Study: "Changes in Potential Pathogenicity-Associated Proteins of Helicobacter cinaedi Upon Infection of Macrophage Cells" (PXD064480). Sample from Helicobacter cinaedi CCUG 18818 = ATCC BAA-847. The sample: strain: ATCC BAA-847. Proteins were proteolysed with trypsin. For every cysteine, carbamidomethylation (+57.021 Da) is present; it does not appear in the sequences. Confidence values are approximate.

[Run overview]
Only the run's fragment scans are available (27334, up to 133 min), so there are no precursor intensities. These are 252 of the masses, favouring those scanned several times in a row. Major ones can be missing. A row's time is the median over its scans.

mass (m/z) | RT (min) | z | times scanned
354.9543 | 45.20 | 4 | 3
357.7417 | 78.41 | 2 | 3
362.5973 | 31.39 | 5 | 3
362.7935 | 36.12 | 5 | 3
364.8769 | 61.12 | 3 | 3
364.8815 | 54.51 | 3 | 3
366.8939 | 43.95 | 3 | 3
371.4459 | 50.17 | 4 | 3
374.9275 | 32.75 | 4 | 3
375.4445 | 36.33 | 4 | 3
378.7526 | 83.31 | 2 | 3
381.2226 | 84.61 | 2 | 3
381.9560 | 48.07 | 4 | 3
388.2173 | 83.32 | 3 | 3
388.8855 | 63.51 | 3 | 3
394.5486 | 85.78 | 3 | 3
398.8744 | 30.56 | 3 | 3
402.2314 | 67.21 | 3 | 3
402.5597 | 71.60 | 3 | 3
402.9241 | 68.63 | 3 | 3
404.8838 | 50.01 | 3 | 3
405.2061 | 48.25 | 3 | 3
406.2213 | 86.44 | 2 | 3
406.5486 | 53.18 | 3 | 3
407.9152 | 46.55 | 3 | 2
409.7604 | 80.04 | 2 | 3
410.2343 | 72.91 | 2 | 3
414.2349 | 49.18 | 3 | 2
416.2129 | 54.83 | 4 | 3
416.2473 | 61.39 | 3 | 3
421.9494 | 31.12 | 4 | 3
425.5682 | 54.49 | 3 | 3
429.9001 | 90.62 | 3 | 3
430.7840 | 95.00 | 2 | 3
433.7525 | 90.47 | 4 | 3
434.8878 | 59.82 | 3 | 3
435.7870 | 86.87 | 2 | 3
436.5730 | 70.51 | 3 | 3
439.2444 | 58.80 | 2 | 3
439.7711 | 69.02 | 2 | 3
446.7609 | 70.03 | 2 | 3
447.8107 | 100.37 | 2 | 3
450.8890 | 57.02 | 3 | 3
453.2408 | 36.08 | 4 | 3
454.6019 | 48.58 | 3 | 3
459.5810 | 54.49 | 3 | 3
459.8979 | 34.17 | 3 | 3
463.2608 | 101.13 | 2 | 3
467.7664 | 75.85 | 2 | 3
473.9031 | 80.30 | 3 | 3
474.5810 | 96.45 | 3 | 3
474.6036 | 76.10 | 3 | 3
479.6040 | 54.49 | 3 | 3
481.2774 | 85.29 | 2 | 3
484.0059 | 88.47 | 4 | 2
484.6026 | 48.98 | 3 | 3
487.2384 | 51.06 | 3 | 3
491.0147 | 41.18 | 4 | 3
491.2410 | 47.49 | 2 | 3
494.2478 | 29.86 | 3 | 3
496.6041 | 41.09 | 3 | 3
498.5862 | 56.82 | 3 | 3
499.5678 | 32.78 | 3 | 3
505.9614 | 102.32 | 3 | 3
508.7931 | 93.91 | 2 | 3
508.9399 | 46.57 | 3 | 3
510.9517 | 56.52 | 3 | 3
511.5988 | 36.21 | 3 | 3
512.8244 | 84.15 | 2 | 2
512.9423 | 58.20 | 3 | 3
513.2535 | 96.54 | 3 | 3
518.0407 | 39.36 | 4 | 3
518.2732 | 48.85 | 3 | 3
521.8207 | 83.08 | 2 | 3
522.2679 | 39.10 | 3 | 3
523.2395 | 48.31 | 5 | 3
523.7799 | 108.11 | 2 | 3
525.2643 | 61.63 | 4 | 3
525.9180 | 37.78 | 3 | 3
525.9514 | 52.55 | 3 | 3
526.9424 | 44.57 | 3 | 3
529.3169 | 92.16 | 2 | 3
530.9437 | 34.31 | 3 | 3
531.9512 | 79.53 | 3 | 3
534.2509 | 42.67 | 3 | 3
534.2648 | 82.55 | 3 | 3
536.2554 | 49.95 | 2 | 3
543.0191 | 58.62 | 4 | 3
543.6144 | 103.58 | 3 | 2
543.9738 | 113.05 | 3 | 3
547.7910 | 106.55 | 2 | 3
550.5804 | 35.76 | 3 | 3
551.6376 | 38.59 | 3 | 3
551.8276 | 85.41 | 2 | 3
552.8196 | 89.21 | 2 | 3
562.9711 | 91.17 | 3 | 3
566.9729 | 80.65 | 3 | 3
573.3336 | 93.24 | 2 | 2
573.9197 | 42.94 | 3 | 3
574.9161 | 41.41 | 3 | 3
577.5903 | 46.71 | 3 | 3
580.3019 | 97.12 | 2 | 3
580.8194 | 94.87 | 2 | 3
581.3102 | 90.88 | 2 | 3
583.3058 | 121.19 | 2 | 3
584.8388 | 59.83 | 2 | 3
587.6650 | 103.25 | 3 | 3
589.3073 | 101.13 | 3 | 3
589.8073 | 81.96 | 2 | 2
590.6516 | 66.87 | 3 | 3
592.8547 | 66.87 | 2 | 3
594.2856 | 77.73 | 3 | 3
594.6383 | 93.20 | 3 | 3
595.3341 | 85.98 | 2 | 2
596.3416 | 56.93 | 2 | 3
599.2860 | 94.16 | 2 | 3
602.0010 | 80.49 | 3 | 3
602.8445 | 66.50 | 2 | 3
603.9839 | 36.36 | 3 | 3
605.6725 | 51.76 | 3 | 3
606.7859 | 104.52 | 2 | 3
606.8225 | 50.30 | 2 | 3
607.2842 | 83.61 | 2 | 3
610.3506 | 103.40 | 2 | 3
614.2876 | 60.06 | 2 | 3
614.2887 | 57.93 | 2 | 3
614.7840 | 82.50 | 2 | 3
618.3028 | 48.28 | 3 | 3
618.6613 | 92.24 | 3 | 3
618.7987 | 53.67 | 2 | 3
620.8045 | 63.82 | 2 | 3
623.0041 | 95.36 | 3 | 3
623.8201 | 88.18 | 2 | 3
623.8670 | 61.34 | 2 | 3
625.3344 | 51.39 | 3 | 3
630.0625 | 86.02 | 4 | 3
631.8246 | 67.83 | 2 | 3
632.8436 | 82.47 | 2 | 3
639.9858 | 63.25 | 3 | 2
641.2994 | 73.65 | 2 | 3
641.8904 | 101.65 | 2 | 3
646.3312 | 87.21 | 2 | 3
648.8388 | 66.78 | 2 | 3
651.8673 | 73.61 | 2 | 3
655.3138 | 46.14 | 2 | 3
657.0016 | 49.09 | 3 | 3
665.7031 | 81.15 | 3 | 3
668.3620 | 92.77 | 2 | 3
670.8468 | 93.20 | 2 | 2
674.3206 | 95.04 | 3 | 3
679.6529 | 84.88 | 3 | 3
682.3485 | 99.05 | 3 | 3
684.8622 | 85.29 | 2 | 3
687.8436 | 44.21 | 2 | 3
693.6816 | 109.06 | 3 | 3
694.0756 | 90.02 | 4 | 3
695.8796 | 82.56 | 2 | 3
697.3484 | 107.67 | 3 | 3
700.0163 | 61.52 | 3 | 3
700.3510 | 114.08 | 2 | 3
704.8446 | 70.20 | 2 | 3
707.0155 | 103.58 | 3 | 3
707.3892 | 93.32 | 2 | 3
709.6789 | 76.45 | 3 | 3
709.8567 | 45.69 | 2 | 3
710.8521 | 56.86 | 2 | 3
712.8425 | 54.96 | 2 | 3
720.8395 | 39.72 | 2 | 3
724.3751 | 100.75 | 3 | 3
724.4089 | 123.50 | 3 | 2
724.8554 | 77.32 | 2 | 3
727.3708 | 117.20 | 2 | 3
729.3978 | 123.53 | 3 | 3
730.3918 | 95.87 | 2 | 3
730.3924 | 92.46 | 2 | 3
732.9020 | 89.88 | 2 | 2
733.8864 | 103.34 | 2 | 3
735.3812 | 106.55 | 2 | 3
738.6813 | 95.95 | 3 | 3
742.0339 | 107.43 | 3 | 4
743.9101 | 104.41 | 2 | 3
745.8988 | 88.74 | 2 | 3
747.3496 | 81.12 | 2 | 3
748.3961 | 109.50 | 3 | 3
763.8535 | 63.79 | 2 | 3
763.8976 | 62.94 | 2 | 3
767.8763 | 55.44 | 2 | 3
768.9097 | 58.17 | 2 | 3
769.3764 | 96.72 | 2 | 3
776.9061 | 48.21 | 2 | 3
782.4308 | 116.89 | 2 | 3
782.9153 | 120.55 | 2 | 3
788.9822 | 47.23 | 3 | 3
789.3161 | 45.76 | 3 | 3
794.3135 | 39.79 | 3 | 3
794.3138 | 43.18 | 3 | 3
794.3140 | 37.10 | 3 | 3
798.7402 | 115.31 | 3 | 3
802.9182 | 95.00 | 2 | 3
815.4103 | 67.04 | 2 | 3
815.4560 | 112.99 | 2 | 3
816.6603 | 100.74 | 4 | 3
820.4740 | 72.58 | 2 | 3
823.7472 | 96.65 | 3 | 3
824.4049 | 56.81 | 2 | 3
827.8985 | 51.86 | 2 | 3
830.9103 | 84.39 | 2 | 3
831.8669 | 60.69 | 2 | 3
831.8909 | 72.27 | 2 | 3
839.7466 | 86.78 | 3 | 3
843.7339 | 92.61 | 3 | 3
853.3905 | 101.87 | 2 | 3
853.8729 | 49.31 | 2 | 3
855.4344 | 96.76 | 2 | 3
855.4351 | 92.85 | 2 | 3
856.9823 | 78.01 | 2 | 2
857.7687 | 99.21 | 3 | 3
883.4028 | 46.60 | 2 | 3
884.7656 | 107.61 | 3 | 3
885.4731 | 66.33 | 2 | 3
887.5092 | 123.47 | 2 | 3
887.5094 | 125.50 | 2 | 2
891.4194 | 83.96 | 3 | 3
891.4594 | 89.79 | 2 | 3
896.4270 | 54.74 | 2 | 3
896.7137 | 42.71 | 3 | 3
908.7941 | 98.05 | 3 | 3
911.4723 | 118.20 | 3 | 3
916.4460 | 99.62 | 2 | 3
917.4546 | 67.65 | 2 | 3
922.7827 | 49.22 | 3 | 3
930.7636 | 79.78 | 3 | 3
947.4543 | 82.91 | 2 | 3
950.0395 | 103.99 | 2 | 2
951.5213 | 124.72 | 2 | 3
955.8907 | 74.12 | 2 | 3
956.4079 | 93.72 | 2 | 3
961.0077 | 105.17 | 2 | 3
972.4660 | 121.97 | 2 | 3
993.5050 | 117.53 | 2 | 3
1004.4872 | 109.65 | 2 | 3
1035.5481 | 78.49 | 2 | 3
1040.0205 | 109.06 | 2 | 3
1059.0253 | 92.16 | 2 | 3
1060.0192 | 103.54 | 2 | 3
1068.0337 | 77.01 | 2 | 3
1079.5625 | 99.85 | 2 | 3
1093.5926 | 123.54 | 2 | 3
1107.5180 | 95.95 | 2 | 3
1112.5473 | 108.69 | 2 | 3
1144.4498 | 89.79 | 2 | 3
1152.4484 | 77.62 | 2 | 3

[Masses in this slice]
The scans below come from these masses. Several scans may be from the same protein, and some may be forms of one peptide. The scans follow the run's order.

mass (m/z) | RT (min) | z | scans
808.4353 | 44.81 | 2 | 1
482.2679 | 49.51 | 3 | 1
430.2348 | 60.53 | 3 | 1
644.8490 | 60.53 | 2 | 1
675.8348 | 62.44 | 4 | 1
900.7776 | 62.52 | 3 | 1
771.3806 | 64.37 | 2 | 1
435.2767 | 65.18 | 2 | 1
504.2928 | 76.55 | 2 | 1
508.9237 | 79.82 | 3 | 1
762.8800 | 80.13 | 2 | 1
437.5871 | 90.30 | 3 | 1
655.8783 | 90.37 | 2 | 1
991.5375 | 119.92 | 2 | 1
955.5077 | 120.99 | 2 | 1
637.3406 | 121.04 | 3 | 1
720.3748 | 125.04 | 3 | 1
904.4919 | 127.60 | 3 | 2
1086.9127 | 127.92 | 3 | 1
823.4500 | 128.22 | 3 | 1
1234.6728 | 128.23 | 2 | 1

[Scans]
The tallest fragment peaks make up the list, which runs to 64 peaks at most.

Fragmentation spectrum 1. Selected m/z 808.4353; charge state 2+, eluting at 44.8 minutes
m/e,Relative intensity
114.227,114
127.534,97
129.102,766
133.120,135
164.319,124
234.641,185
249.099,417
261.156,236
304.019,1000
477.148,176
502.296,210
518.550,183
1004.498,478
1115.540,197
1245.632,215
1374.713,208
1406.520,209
Assignment: LKELQSSAQELQNK, strong, 90%
From: TonB C-terminal domain-containing protein (HCBAA847_1318, A0AAI8MNM3)
Peak identities:
ion	m/z
y1-H2O	129.102
y9	1004.498
y2	261.156
y11	1245.632
y4	502.296
y10-NH3	1115.540

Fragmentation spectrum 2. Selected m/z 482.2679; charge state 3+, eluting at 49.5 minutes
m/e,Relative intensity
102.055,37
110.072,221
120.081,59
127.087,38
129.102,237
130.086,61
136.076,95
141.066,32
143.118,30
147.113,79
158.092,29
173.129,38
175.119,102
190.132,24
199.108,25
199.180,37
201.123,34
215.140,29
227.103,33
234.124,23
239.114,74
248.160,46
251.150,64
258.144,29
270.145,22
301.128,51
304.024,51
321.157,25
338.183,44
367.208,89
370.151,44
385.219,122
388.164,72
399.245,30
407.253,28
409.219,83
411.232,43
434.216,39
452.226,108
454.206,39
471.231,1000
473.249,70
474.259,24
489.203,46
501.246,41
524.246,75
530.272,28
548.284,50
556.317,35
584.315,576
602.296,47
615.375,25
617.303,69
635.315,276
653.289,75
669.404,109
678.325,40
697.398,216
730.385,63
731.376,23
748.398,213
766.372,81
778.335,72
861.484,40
Assignment: RAGADIIISYHTK, very strong, 99%
From: Delta-aminolevulinic acid dehydratase (hemB, A0AAI8QH67)
Peak identities:
ion	m/z
b5	471.231
b6	584.315
y5	635.315
y1-H2O	129.102
Imm-H	110.072
b7	697.398
y6	748.398
y3	385.219
a7	669.404
Imm-Y	136.076
y3-H2O	367.208
y1	147.113
int(HT)	239.114
int(SYH)	388.164
y5-H2O	617.303
y6-H2O	730.385
y1-NH3	130.086
int(YH)	301.128
y4	548.284
y2	248.160
int(SYH-H2O)	370.151
int(ISYH)	501.246
y7	861.484
b5-NH3	454.206
int(IS-CO)	173.129
a6	556.317
int(IS)	201.123
y4-H2O	530.272
y6-NH3	731.376

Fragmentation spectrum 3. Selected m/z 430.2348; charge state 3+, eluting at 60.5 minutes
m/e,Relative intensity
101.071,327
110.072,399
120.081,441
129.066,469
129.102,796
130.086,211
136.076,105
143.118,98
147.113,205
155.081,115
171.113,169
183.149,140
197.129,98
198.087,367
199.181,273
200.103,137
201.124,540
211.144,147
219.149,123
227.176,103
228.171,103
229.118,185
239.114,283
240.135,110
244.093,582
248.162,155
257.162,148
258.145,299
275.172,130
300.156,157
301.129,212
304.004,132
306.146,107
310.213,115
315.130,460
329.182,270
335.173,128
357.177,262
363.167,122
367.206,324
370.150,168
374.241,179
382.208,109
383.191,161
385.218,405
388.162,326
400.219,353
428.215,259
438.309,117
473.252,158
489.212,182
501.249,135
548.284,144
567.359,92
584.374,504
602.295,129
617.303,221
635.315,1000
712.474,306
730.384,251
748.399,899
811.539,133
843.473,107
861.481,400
Against scan 2, this peptide measures about 156.10 Da lighter. Shared peaks include that scan's y1, y2, y3, y4, y5, y6 and y7. Moved by the same mass: that scan's b5 to 315.130 (b4 here), b6 to 428.215 (b5 here).
Assignment: AGADIIISYHTK, very strong, 99%
From: Delta-aminolevulinic acid dehydratase (hemB, A0AAI8QH67)
Peak identities:
ion	m/z
y5	635.315
y6	748.399
y1-H2O	129.102
int(GAD)	244.093
b2	129.066
b4	315.130
y3	385.218
y7	861.481
Imm-H	110.072
a5	400.219
a2	101.071
int(SYH)	388.162
y3-H2O	367.206
int(GADI)	357.177
b5	428.215
y6-H2O	730.384
y5-H2O	617.303
y1-NH3	130.086
y1	147.113
int(SYHT)	489.212
int(SYH-H2O)	370.150
int(ADI)	300.156
y2	248.162
y4	548.284
b3	200.103
int(ISYH)	501.249
y7-H2O	843.473
Imm-Y	136.076
Likely co-fragmented peptide: LGSAFVKPIVQK (3+, m/z 429.60): b2 171.113, b3 258.145, y2 275.172, b4 329.182, y3 374.241, y5 584.374, y6 712.474, y7 811.539

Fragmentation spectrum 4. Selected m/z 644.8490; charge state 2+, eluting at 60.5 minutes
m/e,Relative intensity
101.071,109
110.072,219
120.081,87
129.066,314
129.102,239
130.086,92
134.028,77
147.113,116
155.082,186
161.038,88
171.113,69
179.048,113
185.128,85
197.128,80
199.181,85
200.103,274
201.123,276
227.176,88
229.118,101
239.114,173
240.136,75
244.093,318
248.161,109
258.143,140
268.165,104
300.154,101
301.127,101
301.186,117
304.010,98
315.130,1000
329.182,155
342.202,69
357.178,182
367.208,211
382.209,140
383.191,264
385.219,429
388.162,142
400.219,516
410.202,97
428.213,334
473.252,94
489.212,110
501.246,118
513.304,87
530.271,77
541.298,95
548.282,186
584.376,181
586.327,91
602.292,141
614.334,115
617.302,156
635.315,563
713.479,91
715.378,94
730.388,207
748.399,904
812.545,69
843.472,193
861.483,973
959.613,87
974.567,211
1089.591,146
The same neutral mass as scan 3, at another charge and at about the same time. Recurring here: that scan's b5, y1, y2, y3, y4, y5, y6 and y7.
Assignment: AGADIIISYHTK, very strong, 99%
From: Delta-aminolevulinic acid dehydratase (hemB, A0AAI8QH67)
Peak identities:
ion	m/z
b4	315.130
y7	861.483
y6	748.399
y5	635.315
a5	400.219
y3	385.219
b5	428.213
int(GAD)	244.093
b2	129.066
int(IS)	201.123
b3	200.103
y1-H2O	129.102
Imm-H	110.072
y8	974.567
y3-H2O	367.208
y6-H2O	730.388
y7-H2O	843.472
y4	548.282
int(GADI)	357.178
int(HT)	239.114
y5-H2O	617.302
y9	1089.591
int(SYH)	388.162
int(ISYH)	501.246
y1	147.113
int(SYHT)	489.212
a2	101.071
y2	248.161
int(DI)	229.118
int(YH)	301.127
int(ADI)	300.154
b5-H2O	410.202
b6	541.298
y1-NH3	130.086
int(II)	227.176
a6	513.304
int(II-CO)	199.181
y4-H2O	530.271
int(DII)	342.202

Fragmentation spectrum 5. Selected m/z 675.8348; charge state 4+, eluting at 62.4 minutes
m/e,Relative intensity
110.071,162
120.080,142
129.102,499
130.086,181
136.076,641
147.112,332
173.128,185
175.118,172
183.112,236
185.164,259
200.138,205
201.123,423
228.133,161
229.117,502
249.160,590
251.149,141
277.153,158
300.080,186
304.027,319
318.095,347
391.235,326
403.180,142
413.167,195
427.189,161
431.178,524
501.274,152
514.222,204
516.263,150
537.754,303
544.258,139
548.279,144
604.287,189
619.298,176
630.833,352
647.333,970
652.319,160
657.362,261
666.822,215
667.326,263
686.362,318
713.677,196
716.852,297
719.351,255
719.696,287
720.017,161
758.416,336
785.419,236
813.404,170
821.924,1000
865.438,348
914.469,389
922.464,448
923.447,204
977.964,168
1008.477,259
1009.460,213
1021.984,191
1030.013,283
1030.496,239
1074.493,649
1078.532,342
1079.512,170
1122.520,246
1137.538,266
Assignment: IDSDIPSQNSPIGDDREKLEQNTK as its M+1 isotope, strong, 90%
From: TonB C-terminal domain-containing protein (HCBAA847_1318, A0AAI8MNM3)
Peak identities:
ion	m/z
y14(2+)	821.924
b4	431.178
b2	229.117
y1-H2O	129.102
y16(2+)	922.464
a2	201.123
y10(2+)	630.833
y15(2+)	865.438
int(DSD)	318.095
y19(2+)	1078.532
y1	147.112
y12(2+)	716.852
y18(2+)	1030.013
y19(3+)	719.351
int(PSQNS)	514.222
b4-H2O	413.167
int(DSD-H2O)	300.080
y1-NH3	130.086
y5	619.298
y14-NH3(2+)	813.404
y17-NH3(2+)	977.964
int(PSQN)	427.189
a5	516.263
y14(3+)	548.279
a4	403.180
b5	544.258

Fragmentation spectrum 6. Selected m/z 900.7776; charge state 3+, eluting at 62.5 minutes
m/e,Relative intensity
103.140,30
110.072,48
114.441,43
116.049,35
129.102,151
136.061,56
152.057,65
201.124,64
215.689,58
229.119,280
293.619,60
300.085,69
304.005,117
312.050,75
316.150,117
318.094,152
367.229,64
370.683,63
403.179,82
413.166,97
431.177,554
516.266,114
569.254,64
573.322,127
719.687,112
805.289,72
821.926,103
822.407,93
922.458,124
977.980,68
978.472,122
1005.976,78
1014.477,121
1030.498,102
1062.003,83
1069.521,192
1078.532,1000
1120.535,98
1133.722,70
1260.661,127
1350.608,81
Assignment: IDSDIPSQNSPIGDDREKLEQNTK as its M+1 isotope, strong, 90%
From: TonB C-terminal domain-containing protein (HCBAA847_1318, A0AAI8MNM3)
Peak identities:
ion	m/z
y19(2+)	1078.532
b4	431.177
b2	229.119
y19-H2O(2+)	1069.521
int(DSD)	318.094
y1-H2O	129.102
y10	1260.661
y9(2+)	573.322
y16(2+)	922.458
b3	316.150
y14(2+)	821.926
b4-H2O	413.166
int(DSD-H2O)	300.085
y17-NH3(2+)	977.980
a2	201.124

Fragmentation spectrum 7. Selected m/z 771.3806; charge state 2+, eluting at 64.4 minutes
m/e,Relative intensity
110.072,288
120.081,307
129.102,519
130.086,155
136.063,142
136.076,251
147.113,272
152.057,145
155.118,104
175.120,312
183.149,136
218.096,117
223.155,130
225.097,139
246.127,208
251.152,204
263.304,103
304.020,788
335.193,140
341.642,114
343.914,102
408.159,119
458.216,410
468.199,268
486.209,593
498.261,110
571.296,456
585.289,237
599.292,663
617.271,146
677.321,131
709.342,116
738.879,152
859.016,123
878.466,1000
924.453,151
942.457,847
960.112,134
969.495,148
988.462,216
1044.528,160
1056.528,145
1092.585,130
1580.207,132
Assignment: GGFSHIPIM[Oxidation]SYSTK as its M+1 isotope, strong, 90%
From: Delta-aminolevulinic acid dehydratase (hemB, A0AAI8QH67)
Peak identities:
ion	m/z
y8-CH4SO	878.466
y8	942.457
b6	599.292
b5	486.209
y1-H2O	129.102
a6	571.296
a5	458.216
Imm-F	120.081
Imm-H	110.072
y1	147.113
b5-H2O	468.199
Imm-Y	136.076
y5	585.289
y1-NH3	130.086
precursor-CH4SO(2+)	738.879
y8-H2O	924.453
y3	335.193
y4	498.261

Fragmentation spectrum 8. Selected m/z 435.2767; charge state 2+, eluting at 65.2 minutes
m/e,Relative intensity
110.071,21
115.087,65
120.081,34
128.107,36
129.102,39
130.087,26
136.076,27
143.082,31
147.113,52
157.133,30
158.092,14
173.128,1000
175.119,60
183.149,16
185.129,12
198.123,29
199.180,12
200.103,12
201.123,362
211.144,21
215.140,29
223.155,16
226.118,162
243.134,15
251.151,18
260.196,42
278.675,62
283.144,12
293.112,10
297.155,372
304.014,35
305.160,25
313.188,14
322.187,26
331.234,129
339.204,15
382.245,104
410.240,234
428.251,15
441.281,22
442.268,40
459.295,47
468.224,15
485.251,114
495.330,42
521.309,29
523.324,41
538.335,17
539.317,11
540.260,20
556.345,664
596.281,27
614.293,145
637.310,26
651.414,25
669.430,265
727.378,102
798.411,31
Assignment: SIIPQAIK, very strong, 99%
From: Delta-aminolevulinic acid dehydratase (hemB, A0AAI8QH67)
Peak identities:
ion	m/z
a2	173.128
y5	556.345
int(PQA)	297.155
b2	201.123
y6	669.430
int(IPQA)	410.240
int(PQ)	226.118
y3	331.234
y5(2+)	278.675
y1	147.113
y4	459.295
y2	260.196
y4-NH3	442.268
y1-H2O	129.102
int(AI-CO)	157.133
b5-H2O	521.309
int(PQ-CO)	198.123
y1-NH3	130.087
y4-H2O	441.281
int(IP)	211.144
int(IP-CO)	183.149
int(IPQ)	339.204
int(QAI)	313.188
int(AI)	185.129
int(QA)	200.103
b5	539.317

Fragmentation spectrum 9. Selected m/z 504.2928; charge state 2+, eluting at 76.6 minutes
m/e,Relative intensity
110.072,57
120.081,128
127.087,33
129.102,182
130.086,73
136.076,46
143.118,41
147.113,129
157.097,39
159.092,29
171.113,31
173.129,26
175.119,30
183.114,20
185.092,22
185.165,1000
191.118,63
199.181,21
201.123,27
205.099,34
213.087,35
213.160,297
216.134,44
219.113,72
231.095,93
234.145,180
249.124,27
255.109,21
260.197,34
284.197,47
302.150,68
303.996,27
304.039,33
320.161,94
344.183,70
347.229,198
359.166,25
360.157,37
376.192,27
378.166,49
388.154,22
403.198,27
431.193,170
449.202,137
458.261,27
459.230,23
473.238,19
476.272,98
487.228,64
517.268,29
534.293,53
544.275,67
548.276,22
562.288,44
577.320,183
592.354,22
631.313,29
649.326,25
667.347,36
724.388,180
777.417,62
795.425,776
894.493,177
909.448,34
Assignment: IVAFTELSK, very strong, 99%
From: Mec-2 family protein (HCBAA847_1951, A0AAI8MPP6)
Peak identities:
ion	m/z
a2	185.165
y7	795.425
b2	213.160
y3	347.229
y5	577.320
y1-H2O	129.102
y2	234.145
y6	724.388
y8	894.493
int(AFTE)	449.202
y1	147.113
Imm-F	120.081
y4	476.272
int(AFT)	320.161
y1-NH3	130.086
int(AF)	219.113
int(TEL)	344.183
int(AFT-H2O)	302.150
int(AF-CO)	191.118
y7-H2O	777.417
int(FTE)	378.166
b3	284.197
y2-H2O	216.134
int(VA-CO)	143.118
int(FTE-H2O)	360.157
int(VA)	171.113
int(FT)	249.124
int(LS)	201.123
y4-H2O	458.261
int(LS-CO)	173.129
int(LS-H2O)	183.114

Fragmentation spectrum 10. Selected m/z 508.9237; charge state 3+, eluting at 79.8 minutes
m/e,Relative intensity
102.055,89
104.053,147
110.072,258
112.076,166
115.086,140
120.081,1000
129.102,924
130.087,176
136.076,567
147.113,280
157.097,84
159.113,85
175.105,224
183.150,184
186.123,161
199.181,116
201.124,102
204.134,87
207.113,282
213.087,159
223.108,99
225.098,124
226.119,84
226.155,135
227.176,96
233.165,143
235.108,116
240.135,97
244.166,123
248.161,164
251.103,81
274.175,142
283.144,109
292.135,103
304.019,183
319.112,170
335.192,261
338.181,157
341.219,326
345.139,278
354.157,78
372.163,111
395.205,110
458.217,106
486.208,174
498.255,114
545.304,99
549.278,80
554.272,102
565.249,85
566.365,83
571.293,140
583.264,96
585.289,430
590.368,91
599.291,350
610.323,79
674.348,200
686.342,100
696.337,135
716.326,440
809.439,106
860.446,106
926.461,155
Assignment: GGFSHIPIMSYSTK, very strong, 99%
From: Delta-aminolevulinic acid dehydratase (hemB, A0AAI8QH67)
Peak identities:
ion	m/z
Imm-F	120.081
y1-H2O	129.102
Imm-Y	136.076
y6	716.326
y5	585.289
b6	599.291
int(FS-CO)	207.113
y1	147.113
y3	335.192
Imm-H	110.072
y1-NH3	130.087
b5	486.208
y2	248.161
int(SHI)	338.181
y8	926.461
Imm-M	104.053
a6	571.293
int(SH)	225.098
int(FS)	235.108
y4	498.255
int(FSH)	372.163
a5	458.217
int(SY-CO)	223.108
int(SY)	251.103
int(FSH-H2O)	354.157

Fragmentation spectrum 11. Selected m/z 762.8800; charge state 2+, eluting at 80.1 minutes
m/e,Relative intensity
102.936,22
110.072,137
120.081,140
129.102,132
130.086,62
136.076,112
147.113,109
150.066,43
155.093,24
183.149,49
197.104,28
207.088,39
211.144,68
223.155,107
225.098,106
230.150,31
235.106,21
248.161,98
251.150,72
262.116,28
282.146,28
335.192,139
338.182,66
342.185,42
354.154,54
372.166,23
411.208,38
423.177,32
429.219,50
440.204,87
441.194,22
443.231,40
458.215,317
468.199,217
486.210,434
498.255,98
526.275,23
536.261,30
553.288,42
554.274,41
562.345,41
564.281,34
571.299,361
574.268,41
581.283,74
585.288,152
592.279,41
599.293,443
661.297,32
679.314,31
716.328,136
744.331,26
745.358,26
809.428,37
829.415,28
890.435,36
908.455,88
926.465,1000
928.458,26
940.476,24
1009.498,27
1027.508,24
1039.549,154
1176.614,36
Same neutral mass as scan 10, in a different charge state and at about the same time. The peaks in common include that scan's b6, y1, y2, y3, y4, y5, y6 and y8.
Assignment: GGFSHIPIMSYSTK, very strong, 99%
From: Delta-aminolevulinic acid dehydratase (hemB, A0AAI8QH67)
Peak identities:
ion	m/z
y8	926.465
b6	599.293
b5	486.210
a6	571.299
a5	458.215
b5-H2O	468.199
y9	1039.549
y5	585.288
Imm-F	120.081
y3	335.192
Imm-H	110.072
y6	716.328
y1-H2O	129.102
Imm-Y	136.076
y1	147.113
int(HI-CO)	223.155
int(SH)	225.098
y4	498.255
y2	248.161
y8-H2O	908.455
b6-H2O	581.283
int(HI)	251.150
int(IP)	211.144
int(SHI)	338.182
y1-NH3	130.086
int(FSH-H2O)	354.154
int(PIMS)	429.219
int(IP-CO)	183.149
int(PIM)	342.185
int(PIMSY)	592.279
int(SH-H2O)	207.088
b8	809.428
y10	1176.614
int(PIMSYS)	679.314
y2-H2O	230.150
y7	829.415
int(SH-CO)	197.104
b3	262.116
b10-H2O	1009.498
b10	1027.508
b9	940.476
int(FSH)	372.166
int(FS)	235.106

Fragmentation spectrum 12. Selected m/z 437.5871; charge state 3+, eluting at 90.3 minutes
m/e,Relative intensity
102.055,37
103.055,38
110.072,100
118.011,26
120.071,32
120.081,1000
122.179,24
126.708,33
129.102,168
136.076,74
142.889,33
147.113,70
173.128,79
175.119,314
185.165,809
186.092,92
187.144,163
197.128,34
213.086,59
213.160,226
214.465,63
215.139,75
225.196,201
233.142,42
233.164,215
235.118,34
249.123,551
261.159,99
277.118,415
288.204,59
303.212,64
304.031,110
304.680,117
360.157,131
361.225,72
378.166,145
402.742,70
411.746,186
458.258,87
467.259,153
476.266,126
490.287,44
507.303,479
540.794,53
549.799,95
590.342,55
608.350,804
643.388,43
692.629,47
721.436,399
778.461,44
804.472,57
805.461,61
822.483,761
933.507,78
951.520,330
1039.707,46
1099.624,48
Assignment: VLFETLTGFKR, very strong, 99%
From: Delta-aminolevulinic acid dehydratase (hemB, A0AAI8QH67)
Peak identities:
ion	m/z
Imm-F	120.081
a2	185.165
y5	608.350
y7	822.483
int(FE-CO)	249.123
y4	507.303
int(FE)	277.118
y6	721.436
y8	951.520
y1	175.119
b2	213.160
int(LF-CO)	233.164
y7(2+)	411.746
int(TL-CO)	187.144
y8-H2O(2+)	467.259
int(FET)	378.166
int(FET-H2O)	360.157
y8(2+)	476.266
y5(2+)	304.680
int(LF)	261.159
y9(2+)	549.799
y8-H2O	933.507
int(TL)	215.139
y6(2+)	361.225
y7-H2O(2+)	402.742
y2	303.212
y7-NH3	805.461
y7-H2O	804.472
y5-H2O	590.342
y9-H2O(2+)	540.794
Imm-E	102.055
int(TL-H2O)	197.128

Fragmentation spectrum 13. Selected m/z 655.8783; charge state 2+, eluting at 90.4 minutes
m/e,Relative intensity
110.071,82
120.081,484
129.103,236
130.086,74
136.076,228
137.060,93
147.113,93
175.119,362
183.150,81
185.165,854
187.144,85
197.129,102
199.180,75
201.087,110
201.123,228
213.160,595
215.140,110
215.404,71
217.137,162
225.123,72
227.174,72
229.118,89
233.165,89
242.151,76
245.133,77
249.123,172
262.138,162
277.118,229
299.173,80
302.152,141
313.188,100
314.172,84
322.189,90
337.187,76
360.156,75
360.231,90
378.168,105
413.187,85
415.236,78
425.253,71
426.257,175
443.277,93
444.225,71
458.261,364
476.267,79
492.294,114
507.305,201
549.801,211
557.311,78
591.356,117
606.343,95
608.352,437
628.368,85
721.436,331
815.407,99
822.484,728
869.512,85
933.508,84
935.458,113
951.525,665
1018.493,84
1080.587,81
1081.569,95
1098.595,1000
Same neutral mass as scan 12, at another charge and at about the same time. Shared peaks include that scan's y1, y4, y5, y6, y7, y8, y8(2+) and y9(2+).
Assignment: VLFETLTGFKR, very strong, 99%
From: Delta-aminolevulinic acid dehydratase (hemB, A0AAI8QH67)
Peak identities:
ion	m/z
y9	1098.595
a2	185.165
y7	822.484
y8	951.525
b2	213.160
Imm-F	120.081
y5	608.352
y1	175.119
y6	721.436
int(FE)	277.118
y9(2+)	549.801
y4	507.305
int(FE-CO)	249.123
int(TL)	215.140
int(FET)	378.168
int(TL-H2O)	197.129
y10(2+)	606.343
y9-NH3	1081.569
b3	360.231
int(TL-CO)	187.144
y8-H2O	933.508
y9-H2O	1080.587
y8(2+)	476.267
int(FET-H2O)	360.156

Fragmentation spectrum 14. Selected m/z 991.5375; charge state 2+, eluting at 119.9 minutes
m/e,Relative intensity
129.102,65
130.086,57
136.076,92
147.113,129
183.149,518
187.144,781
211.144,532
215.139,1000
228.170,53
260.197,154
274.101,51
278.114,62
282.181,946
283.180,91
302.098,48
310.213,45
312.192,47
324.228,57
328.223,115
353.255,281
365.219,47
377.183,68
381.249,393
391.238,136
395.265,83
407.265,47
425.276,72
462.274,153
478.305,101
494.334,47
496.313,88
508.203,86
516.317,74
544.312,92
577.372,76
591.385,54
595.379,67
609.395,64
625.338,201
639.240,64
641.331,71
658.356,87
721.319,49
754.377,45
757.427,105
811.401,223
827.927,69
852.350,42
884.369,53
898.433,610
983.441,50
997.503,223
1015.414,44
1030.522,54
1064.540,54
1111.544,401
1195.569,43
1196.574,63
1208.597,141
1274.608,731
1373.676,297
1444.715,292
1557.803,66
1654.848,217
Assignment: TLLPLAVYNVSGEYAMLK, very strong, 99%
From: Delta-aminolevulinic acid dehydratase (hemB, A0AAI8QH67)
Peak identities:
ion	m/z
b2	215.139
int(PLA)	282.181
a2	187.144
y11	1274.608
y8	898.433
int(LP)	211.144
int(LP-CO)	183.149
y10	1111.544
int(PLAV)	381.249
y12	1373.676
y13	1444.715
y7	811.401
y9	997.503
y15	1654.848
y5	625.338
y2	260.197
y4	462.274
y3	391.238
y1	147.113
b3	328.223
int(PLAVY)	544.312
Imm-Y	136.076
int(PLAVYN)	658.356
int(LPLA)	395.265
b4	425.276
y15(2+)	827.927
int(VYN)	377.183
y14	1557.803
y1-H2O	129.102
b6	609.395
int(YN)	278.114
int(LLP)	324.228
y1-NH3	130.086
b6-H2O	591.385
int(SGE)	274.101
b4-H2O	407.265
y6	754.377
b3-H2O	310.213

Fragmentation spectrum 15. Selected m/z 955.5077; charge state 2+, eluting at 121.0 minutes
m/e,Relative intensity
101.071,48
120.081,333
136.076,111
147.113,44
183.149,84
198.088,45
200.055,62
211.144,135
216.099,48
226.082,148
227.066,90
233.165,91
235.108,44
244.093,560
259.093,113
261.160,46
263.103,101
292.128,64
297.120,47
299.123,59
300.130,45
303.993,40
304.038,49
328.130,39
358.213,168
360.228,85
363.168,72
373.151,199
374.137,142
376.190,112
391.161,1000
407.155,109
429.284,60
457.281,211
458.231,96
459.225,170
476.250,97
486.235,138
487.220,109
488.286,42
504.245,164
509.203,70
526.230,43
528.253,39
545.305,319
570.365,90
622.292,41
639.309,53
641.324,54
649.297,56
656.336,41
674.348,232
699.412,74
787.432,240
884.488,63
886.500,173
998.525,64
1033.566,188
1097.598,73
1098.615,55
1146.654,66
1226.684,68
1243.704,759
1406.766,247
Assignment: QDFIYPLFVIEGQNVK, very strong, 99%
From: Delta-aminolevulinic acid dehydratase (hemB, A0AAI8QH67)
Peak identities:
ion	m/z
b3	391.161
y11	1243.704
b2	244.093
Imm-F	120.081
y5	545.305
y12	1406.766
y7	787.432
y6	674.348
int(PLFV)	457.281
b3-H2O	373.151
y9	1033.566
y8	886.500
int(PLF)	358.213
b4	504.245
b2-H2O	226.082
b3-NH3	374.137
b4-H2O	486.235
int(PL)	211.144
int(DFI)	376.190
Imm-Y	136.076
b4-NH3	487.220
int(DF)	263.103
a4	476.250
int(FI-CO)	233.165
b2-NH3	227.066
int(PLFVI)	570.365
y3	360.228
int(PL-CO)	183.149
int(PLFVIE)	699.412
a3	363.168
y11-NH3	1226.684
y10	1146.654
b5-H2O	649.297
a2	216.099
a1	101.071
int(FI)	261.160
int(GQN)	300.130
int(DF-CO)	235.108
y1	147.113
y4	488.286
y6-H2O	656.336

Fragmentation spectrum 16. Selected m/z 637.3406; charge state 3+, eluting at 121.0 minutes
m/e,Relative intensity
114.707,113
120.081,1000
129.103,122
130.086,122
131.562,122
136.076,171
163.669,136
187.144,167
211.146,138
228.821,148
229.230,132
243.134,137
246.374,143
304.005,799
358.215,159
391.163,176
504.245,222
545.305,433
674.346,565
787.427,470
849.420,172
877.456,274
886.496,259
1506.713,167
Same neutral mass as scan 15, at another charge and at about the same time. The peaks in common include that scan's b3, b4, y5, y6, y7 and y8.
Assignment: QDFIYPLFVIEGQNVK, strong, 90%
From: Delta-aminolevulinic acid dehydratase (hemB, A0AAI8QH67)
Peak identities:
ion	m/z
Imm-F	120.081
y6	674.346
y7	787.427
y5	545.305
b7	877.456
y8	886.496
b4	504.245
b3	391.163
Imm-Y	136.076
int(PLF)	358.215
int(PL)	211.146
int(IE)	243.134
y1-NH3	130.086
y1-H2O	129.103

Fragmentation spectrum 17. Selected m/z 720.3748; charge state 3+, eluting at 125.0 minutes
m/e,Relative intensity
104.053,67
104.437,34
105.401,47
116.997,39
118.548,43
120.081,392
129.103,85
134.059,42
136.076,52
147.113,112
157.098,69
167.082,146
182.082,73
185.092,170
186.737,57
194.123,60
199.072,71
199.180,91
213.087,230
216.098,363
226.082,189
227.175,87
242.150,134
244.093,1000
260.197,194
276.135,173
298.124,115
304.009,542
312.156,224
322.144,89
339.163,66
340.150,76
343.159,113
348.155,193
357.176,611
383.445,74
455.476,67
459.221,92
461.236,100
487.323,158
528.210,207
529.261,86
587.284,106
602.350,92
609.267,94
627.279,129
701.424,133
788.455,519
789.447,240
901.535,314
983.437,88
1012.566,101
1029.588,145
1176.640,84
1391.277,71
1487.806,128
Assignment: NEIPSMPDVFQLSVDNILK, very strong, 99%
From: Delta-aminolevulinic acid dehydratase (hemB, A0AAI8QH67)
Peak identities:
ion	m/z
b2	244.093
b3	357.176
y7	788.455
Imm-F	120.081
a2	216.098
y8	901.535
int(PD)	213.087
int(PDV)	312.156
int(PSMPD)	528.210
y2	260.197
b2-H2O	226.082
int(FQ)	276.135
int(PS)	185.092
y4	487.323
int(PS-H2O)	167.082
y9	1029.588
int(QL)	242.150
y6	701.424
int(PSMPDV)	627.279
y13	1487.806
int(DNI)	343.159
y1	147.113
int(PDVFQ)	587.284
y9-NH3	1012.566
int(PDVF)	459.221
y5	602.350
int(IL-CO)	199.180
int(IL)	227.175
y1-H2O	129.103
b3-NH3	340.150
int(PS-CO)	157.098
Imm-M	104.053
b3-H2O	339.163

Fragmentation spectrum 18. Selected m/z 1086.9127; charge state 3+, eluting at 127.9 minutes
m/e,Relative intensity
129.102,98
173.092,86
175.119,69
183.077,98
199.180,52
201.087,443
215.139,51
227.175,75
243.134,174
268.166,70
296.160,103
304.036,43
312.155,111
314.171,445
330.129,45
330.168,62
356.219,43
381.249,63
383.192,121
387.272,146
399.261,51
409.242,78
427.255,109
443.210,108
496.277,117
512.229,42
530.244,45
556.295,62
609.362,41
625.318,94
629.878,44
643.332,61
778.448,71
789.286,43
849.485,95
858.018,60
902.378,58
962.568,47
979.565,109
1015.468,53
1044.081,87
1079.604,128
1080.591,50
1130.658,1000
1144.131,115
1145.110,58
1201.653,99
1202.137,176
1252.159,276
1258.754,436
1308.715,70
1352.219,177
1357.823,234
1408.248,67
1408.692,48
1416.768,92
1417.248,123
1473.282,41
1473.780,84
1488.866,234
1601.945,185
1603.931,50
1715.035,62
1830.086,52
Assignment: EAILESLTDEAEGADILMVKPALAYLDIVR, very strong, 99%
From: Delta-aminolevulinic acid dehydratase (hemB, A0AAI8QH67)
Peak identities:
ion	m/z
y10	1130.658
b3	314.171
b2	201.087
y11	1258.754
y23(2+)	1252.159
y13	1488.866
y12	1357.823
y14	1601.945
y25(2+)	1352.219
int(LE)	243.134
y3	387.272
y20(2+)	1079.604
y21(2+)	1144.131
int(LES-H2O)	312.155
b4	427.255
y18(2+)	979.565
b3-H2O	296.160
b2-H2O	183.077
y7	849.485
b6-H2O	625.318
y19(2+)	1044.081
a2	173.092
y27(2+)+i	1473.780
b4-H2O	409.242
int(IL)	227.175
y6	778.448
y24(2+)	1308.715
y1	175.119
b5	556.295
y15	1715.035
int(LES)	330.168
b6	643.332
y15(2+)	858.018
int(IL-CO)	199.180
int(LT)	215.139
a4	399.261
y8	962.568
int(EAE)	330.129
y11(2+)	629.878
int(ILE)	356.219
y27(2+)	1473.282

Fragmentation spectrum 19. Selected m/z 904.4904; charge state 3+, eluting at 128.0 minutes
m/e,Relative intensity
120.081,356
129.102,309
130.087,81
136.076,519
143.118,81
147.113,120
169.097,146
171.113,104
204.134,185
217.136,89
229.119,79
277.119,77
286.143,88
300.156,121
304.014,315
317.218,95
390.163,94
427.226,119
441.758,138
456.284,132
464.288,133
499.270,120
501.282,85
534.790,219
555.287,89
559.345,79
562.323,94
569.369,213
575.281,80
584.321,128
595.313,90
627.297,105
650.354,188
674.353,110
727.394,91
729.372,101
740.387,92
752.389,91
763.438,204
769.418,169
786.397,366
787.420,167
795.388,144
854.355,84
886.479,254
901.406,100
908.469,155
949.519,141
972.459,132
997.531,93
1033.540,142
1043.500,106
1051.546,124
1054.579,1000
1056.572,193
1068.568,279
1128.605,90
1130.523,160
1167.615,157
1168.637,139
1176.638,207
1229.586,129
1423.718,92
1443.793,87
Assignment: DKVIIPYETSEFIGGLSVIGEFLGK, strong, 90%
From: Mec-2 family protein (HCBAA847_1951, A0AAI8MPP6)
Peak identities:
ion	m/z
Imm-Y	136.076
Imm-F	120.081
y1-H2O	129.102
b5	569.369
y22-NH3(2+)	1176.638
y7	763.438
y6	650.354
y2	204.134
y9	949.519
y4	464.288
b4	456.284
b20-NH3(2+)	1051.546
int(IGE)	300.156
y1	147.113
y3	317.218
y21(2+)	1128.605
y1-NH3	130.087

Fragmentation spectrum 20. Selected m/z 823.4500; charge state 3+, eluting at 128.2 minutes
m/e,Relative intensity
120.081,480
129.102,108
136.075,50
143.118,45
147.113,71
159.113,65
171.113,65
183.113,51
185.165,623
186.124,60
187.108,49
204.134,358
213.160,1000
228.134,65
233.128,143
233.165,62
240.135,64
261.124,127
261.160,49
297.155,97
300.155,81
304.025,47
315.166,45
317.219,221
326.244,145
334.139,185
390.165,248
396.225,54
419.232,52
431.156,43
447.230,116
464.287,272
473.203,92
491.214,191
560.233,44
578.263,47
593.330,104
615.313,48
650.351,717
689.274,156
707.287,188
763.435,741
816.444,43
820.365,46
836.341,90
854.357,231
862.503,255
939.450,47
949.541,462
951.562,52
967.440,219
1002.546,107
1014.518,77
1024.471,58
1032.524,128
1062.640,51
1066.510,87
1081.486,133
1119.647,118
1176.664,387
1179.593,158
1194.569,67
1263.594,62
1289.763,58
Against scan 19, this peptide measures about 243.12 Da lighter. Shared peaks include scan 19's y1, y2, y3, y4, y6, y7 and y9. Shifted by that mass: scan 19's b4 to 213.160 (b2 here), b5 to 326.244 (b3 here).
Assignment: VIIPYETSEFIGGLSVIGEFLGK, very strong, 99%
From: Mec-2 family protein (HCBAA847_1951, A0AAI8MPP6)
Peak identities:
ion	m/z
b2	213.160
y7	763.435
y6	650.351
a2	185.165
Imm-F	120.081
y9	949.541
y12	1176.664
y2	204.134
y4	464.287
y8	862.503
int(PYE)	390.165
y3	317.219
int(PYET)	491.214
int(PYETSE)	707.287
int(GEF)	334.139
b10	1179.593
b3	326.244
int(PY-CO)	233.128
b9	1032.524
int(PY)	261.124
y11	1119.647
y1-H2O	129.102
y5	593.330
int(IGE)	300.155
b9-H2O	1014.518
y1	147.113
int(IGG)	228.134
int(IG)	171.113
y3(2+)	159.113
int(FI-CO)	233.165
y2-H2O	186.124
Imm-Y	136.075
y2-NH3	187.108
int(FI)	261.160
int(GGLS)	315.166
int(IG-CO)	143.118
b7	816.444

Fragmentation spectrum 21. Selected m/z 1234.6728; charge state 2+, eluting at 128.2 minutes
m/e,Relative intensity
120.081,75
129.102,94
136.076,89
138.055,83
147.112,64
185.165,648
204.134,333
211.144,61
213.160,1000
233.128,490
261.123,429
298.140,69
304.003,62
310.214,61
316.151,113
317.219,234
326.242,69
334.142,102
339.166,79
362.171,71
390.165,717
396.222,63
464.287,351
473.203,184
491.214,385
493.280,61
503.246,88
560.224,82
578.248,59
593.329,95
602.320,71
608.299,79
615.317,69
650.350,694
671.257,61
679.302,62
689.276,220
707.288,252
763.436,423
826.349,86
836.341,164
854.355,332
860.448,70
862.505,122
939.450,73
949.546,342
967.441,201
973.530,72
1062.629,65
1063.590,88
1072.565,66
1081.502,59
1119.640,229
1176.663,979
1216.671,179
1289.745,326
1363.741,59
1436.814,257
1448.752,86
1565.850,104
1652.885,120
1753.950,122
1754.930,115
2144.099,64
The same neutral mass as scan 20, at another charge and at about the same time. Shared peaks include scan 20's y3, y4, y5, y6, y7, y8, y11 and y12.
Assignment: VIIPYETSEFIGGLSVIGEFLGK, very strong, 99%
From: Mec-2 family protein (HCBAA847_1951, A0AAI8MPP6)
Peak identities:
ion	m/z
b2	213.160
y12	1176.663
int(PYE)	390.165
y6	650.350
a2	185.165
int(PY-CO)	233.128
int(PY)	261.123
y7	763.436
int(PYET)	491.214
y4	464.287
y2	204.134
y13	1289.745
y14	1436.814
int(PYETSE)	707.288
y3	317.219
y11	1119.640
y17	1753.950
y8	862.505
y16	1652.885
y15	1565.850
int(GEF)	334.142
y5	593.329
y1-H2O	129.102
Imm-Y	136.076
int(IPYE)	503.246
Imm-F	120.081
b3	326.242
y10	1062.629
y1	147.112
int(IP)	211.144
int(PYETS)	578.248

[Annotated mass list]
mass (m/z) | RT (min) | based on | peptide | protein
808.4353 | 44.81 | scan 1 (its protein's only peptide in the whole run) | LKELQSSAQELQNK | TonB C-terminal domain-containing protein (A0AAI8MNM3) (rests on one peptide)
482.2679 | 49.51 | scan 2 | RAGADIIISYHTK | hemB
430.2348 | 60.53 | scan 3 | AGADIIISYHTK | hemB
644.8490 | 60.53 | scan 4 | AGADIIISYHTK | hemB
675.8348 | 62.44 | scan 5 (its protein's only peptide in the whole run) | IDSDIPSQNSPIGDDREKLEQNTK as its M+1 isotope | TonB C-terminal domain-containing protein (A0AAI8MNM3) (rests on one peptide)
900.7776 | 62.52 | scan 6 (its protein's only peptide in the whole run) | IDSDIPSQNSPIGDDREKLEQNTK as its M+1 isotope | TonB C-terminal domain-containing protein (A0AAI8MNM3) (rests on one peptide)
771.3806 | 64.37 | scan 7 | GGFSHIPIM[Oxidation]SYSTK as its M+1 isotope | hemB
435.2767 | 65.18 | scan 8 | SIIPQAIK | hemB
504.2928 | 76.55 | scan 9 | IVAFTELSK | Mec-2 family protein (A0AAI8MPP6)
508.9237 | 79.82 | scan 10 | GGFSHIPIMSYSTK | hemB
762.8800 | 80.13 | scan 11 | GGFSHIPIMSYSTK | hemB
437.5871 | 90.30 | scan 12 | VLFETLTGFKR | hemB
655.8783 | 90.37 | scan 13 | VLFETLTGFKR | hemB
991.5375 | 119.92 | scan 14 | TLLPLAVYNVSGEYAMLK | hemB
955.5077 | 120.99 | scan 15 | QDFIYPLFVIEGQNVK | hemB
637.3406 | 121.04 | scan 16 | QDFIYPLFVIEGQNVK | hemB
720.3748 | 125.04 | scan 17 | NEIPSMPDVFQLSVDNILK | hemB
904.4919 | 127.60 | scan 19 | DKVIIPYETSEFIGGLSVIGEFLGK | Mec-2 family protein (A0AAI8MPP6)
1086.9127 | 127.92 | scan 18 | EAILESLTDEAEGADILMVKPALAYLDIVR | hemB
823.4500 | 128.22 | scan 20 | VIIPYETSEFIGGLSVIGEFLGK | Mec-2 family protein (A0AAI8MPP6)
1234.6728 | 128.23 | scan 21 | VIIPYETSEFIGGLSVIGEFLGK | Mec-2 family protein (A0AAI8MPP6)

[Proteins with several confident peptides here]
- Scans 1, 5 and 6: 2 peptides of TonB C-terminal domain-containing protein (HCBAA847_1318, A0AAI8MNM3). These scans cover residues 87-110 and 113-126 of its 230 residues.
- Scans 2, 3, 4, 7, 8, 10, 11, 12, 13, 14, 15, 16, 17 and 18: 9 peptides of Delta-aminolevulinic acid dehydratase (hemB, A0AAI8QH67). These scans cover residues 26-60, 94-101, 181-194, 228-257, 263-280 and 293-315 of its 321 residues.
- Scans 9, 19, 20 and 21: 3 peptides of Mec-2 family protein (HCBAA847_1951, A0AAI8MPP6). These scans cover residues 259-267 and 272-296 of its 300 residues.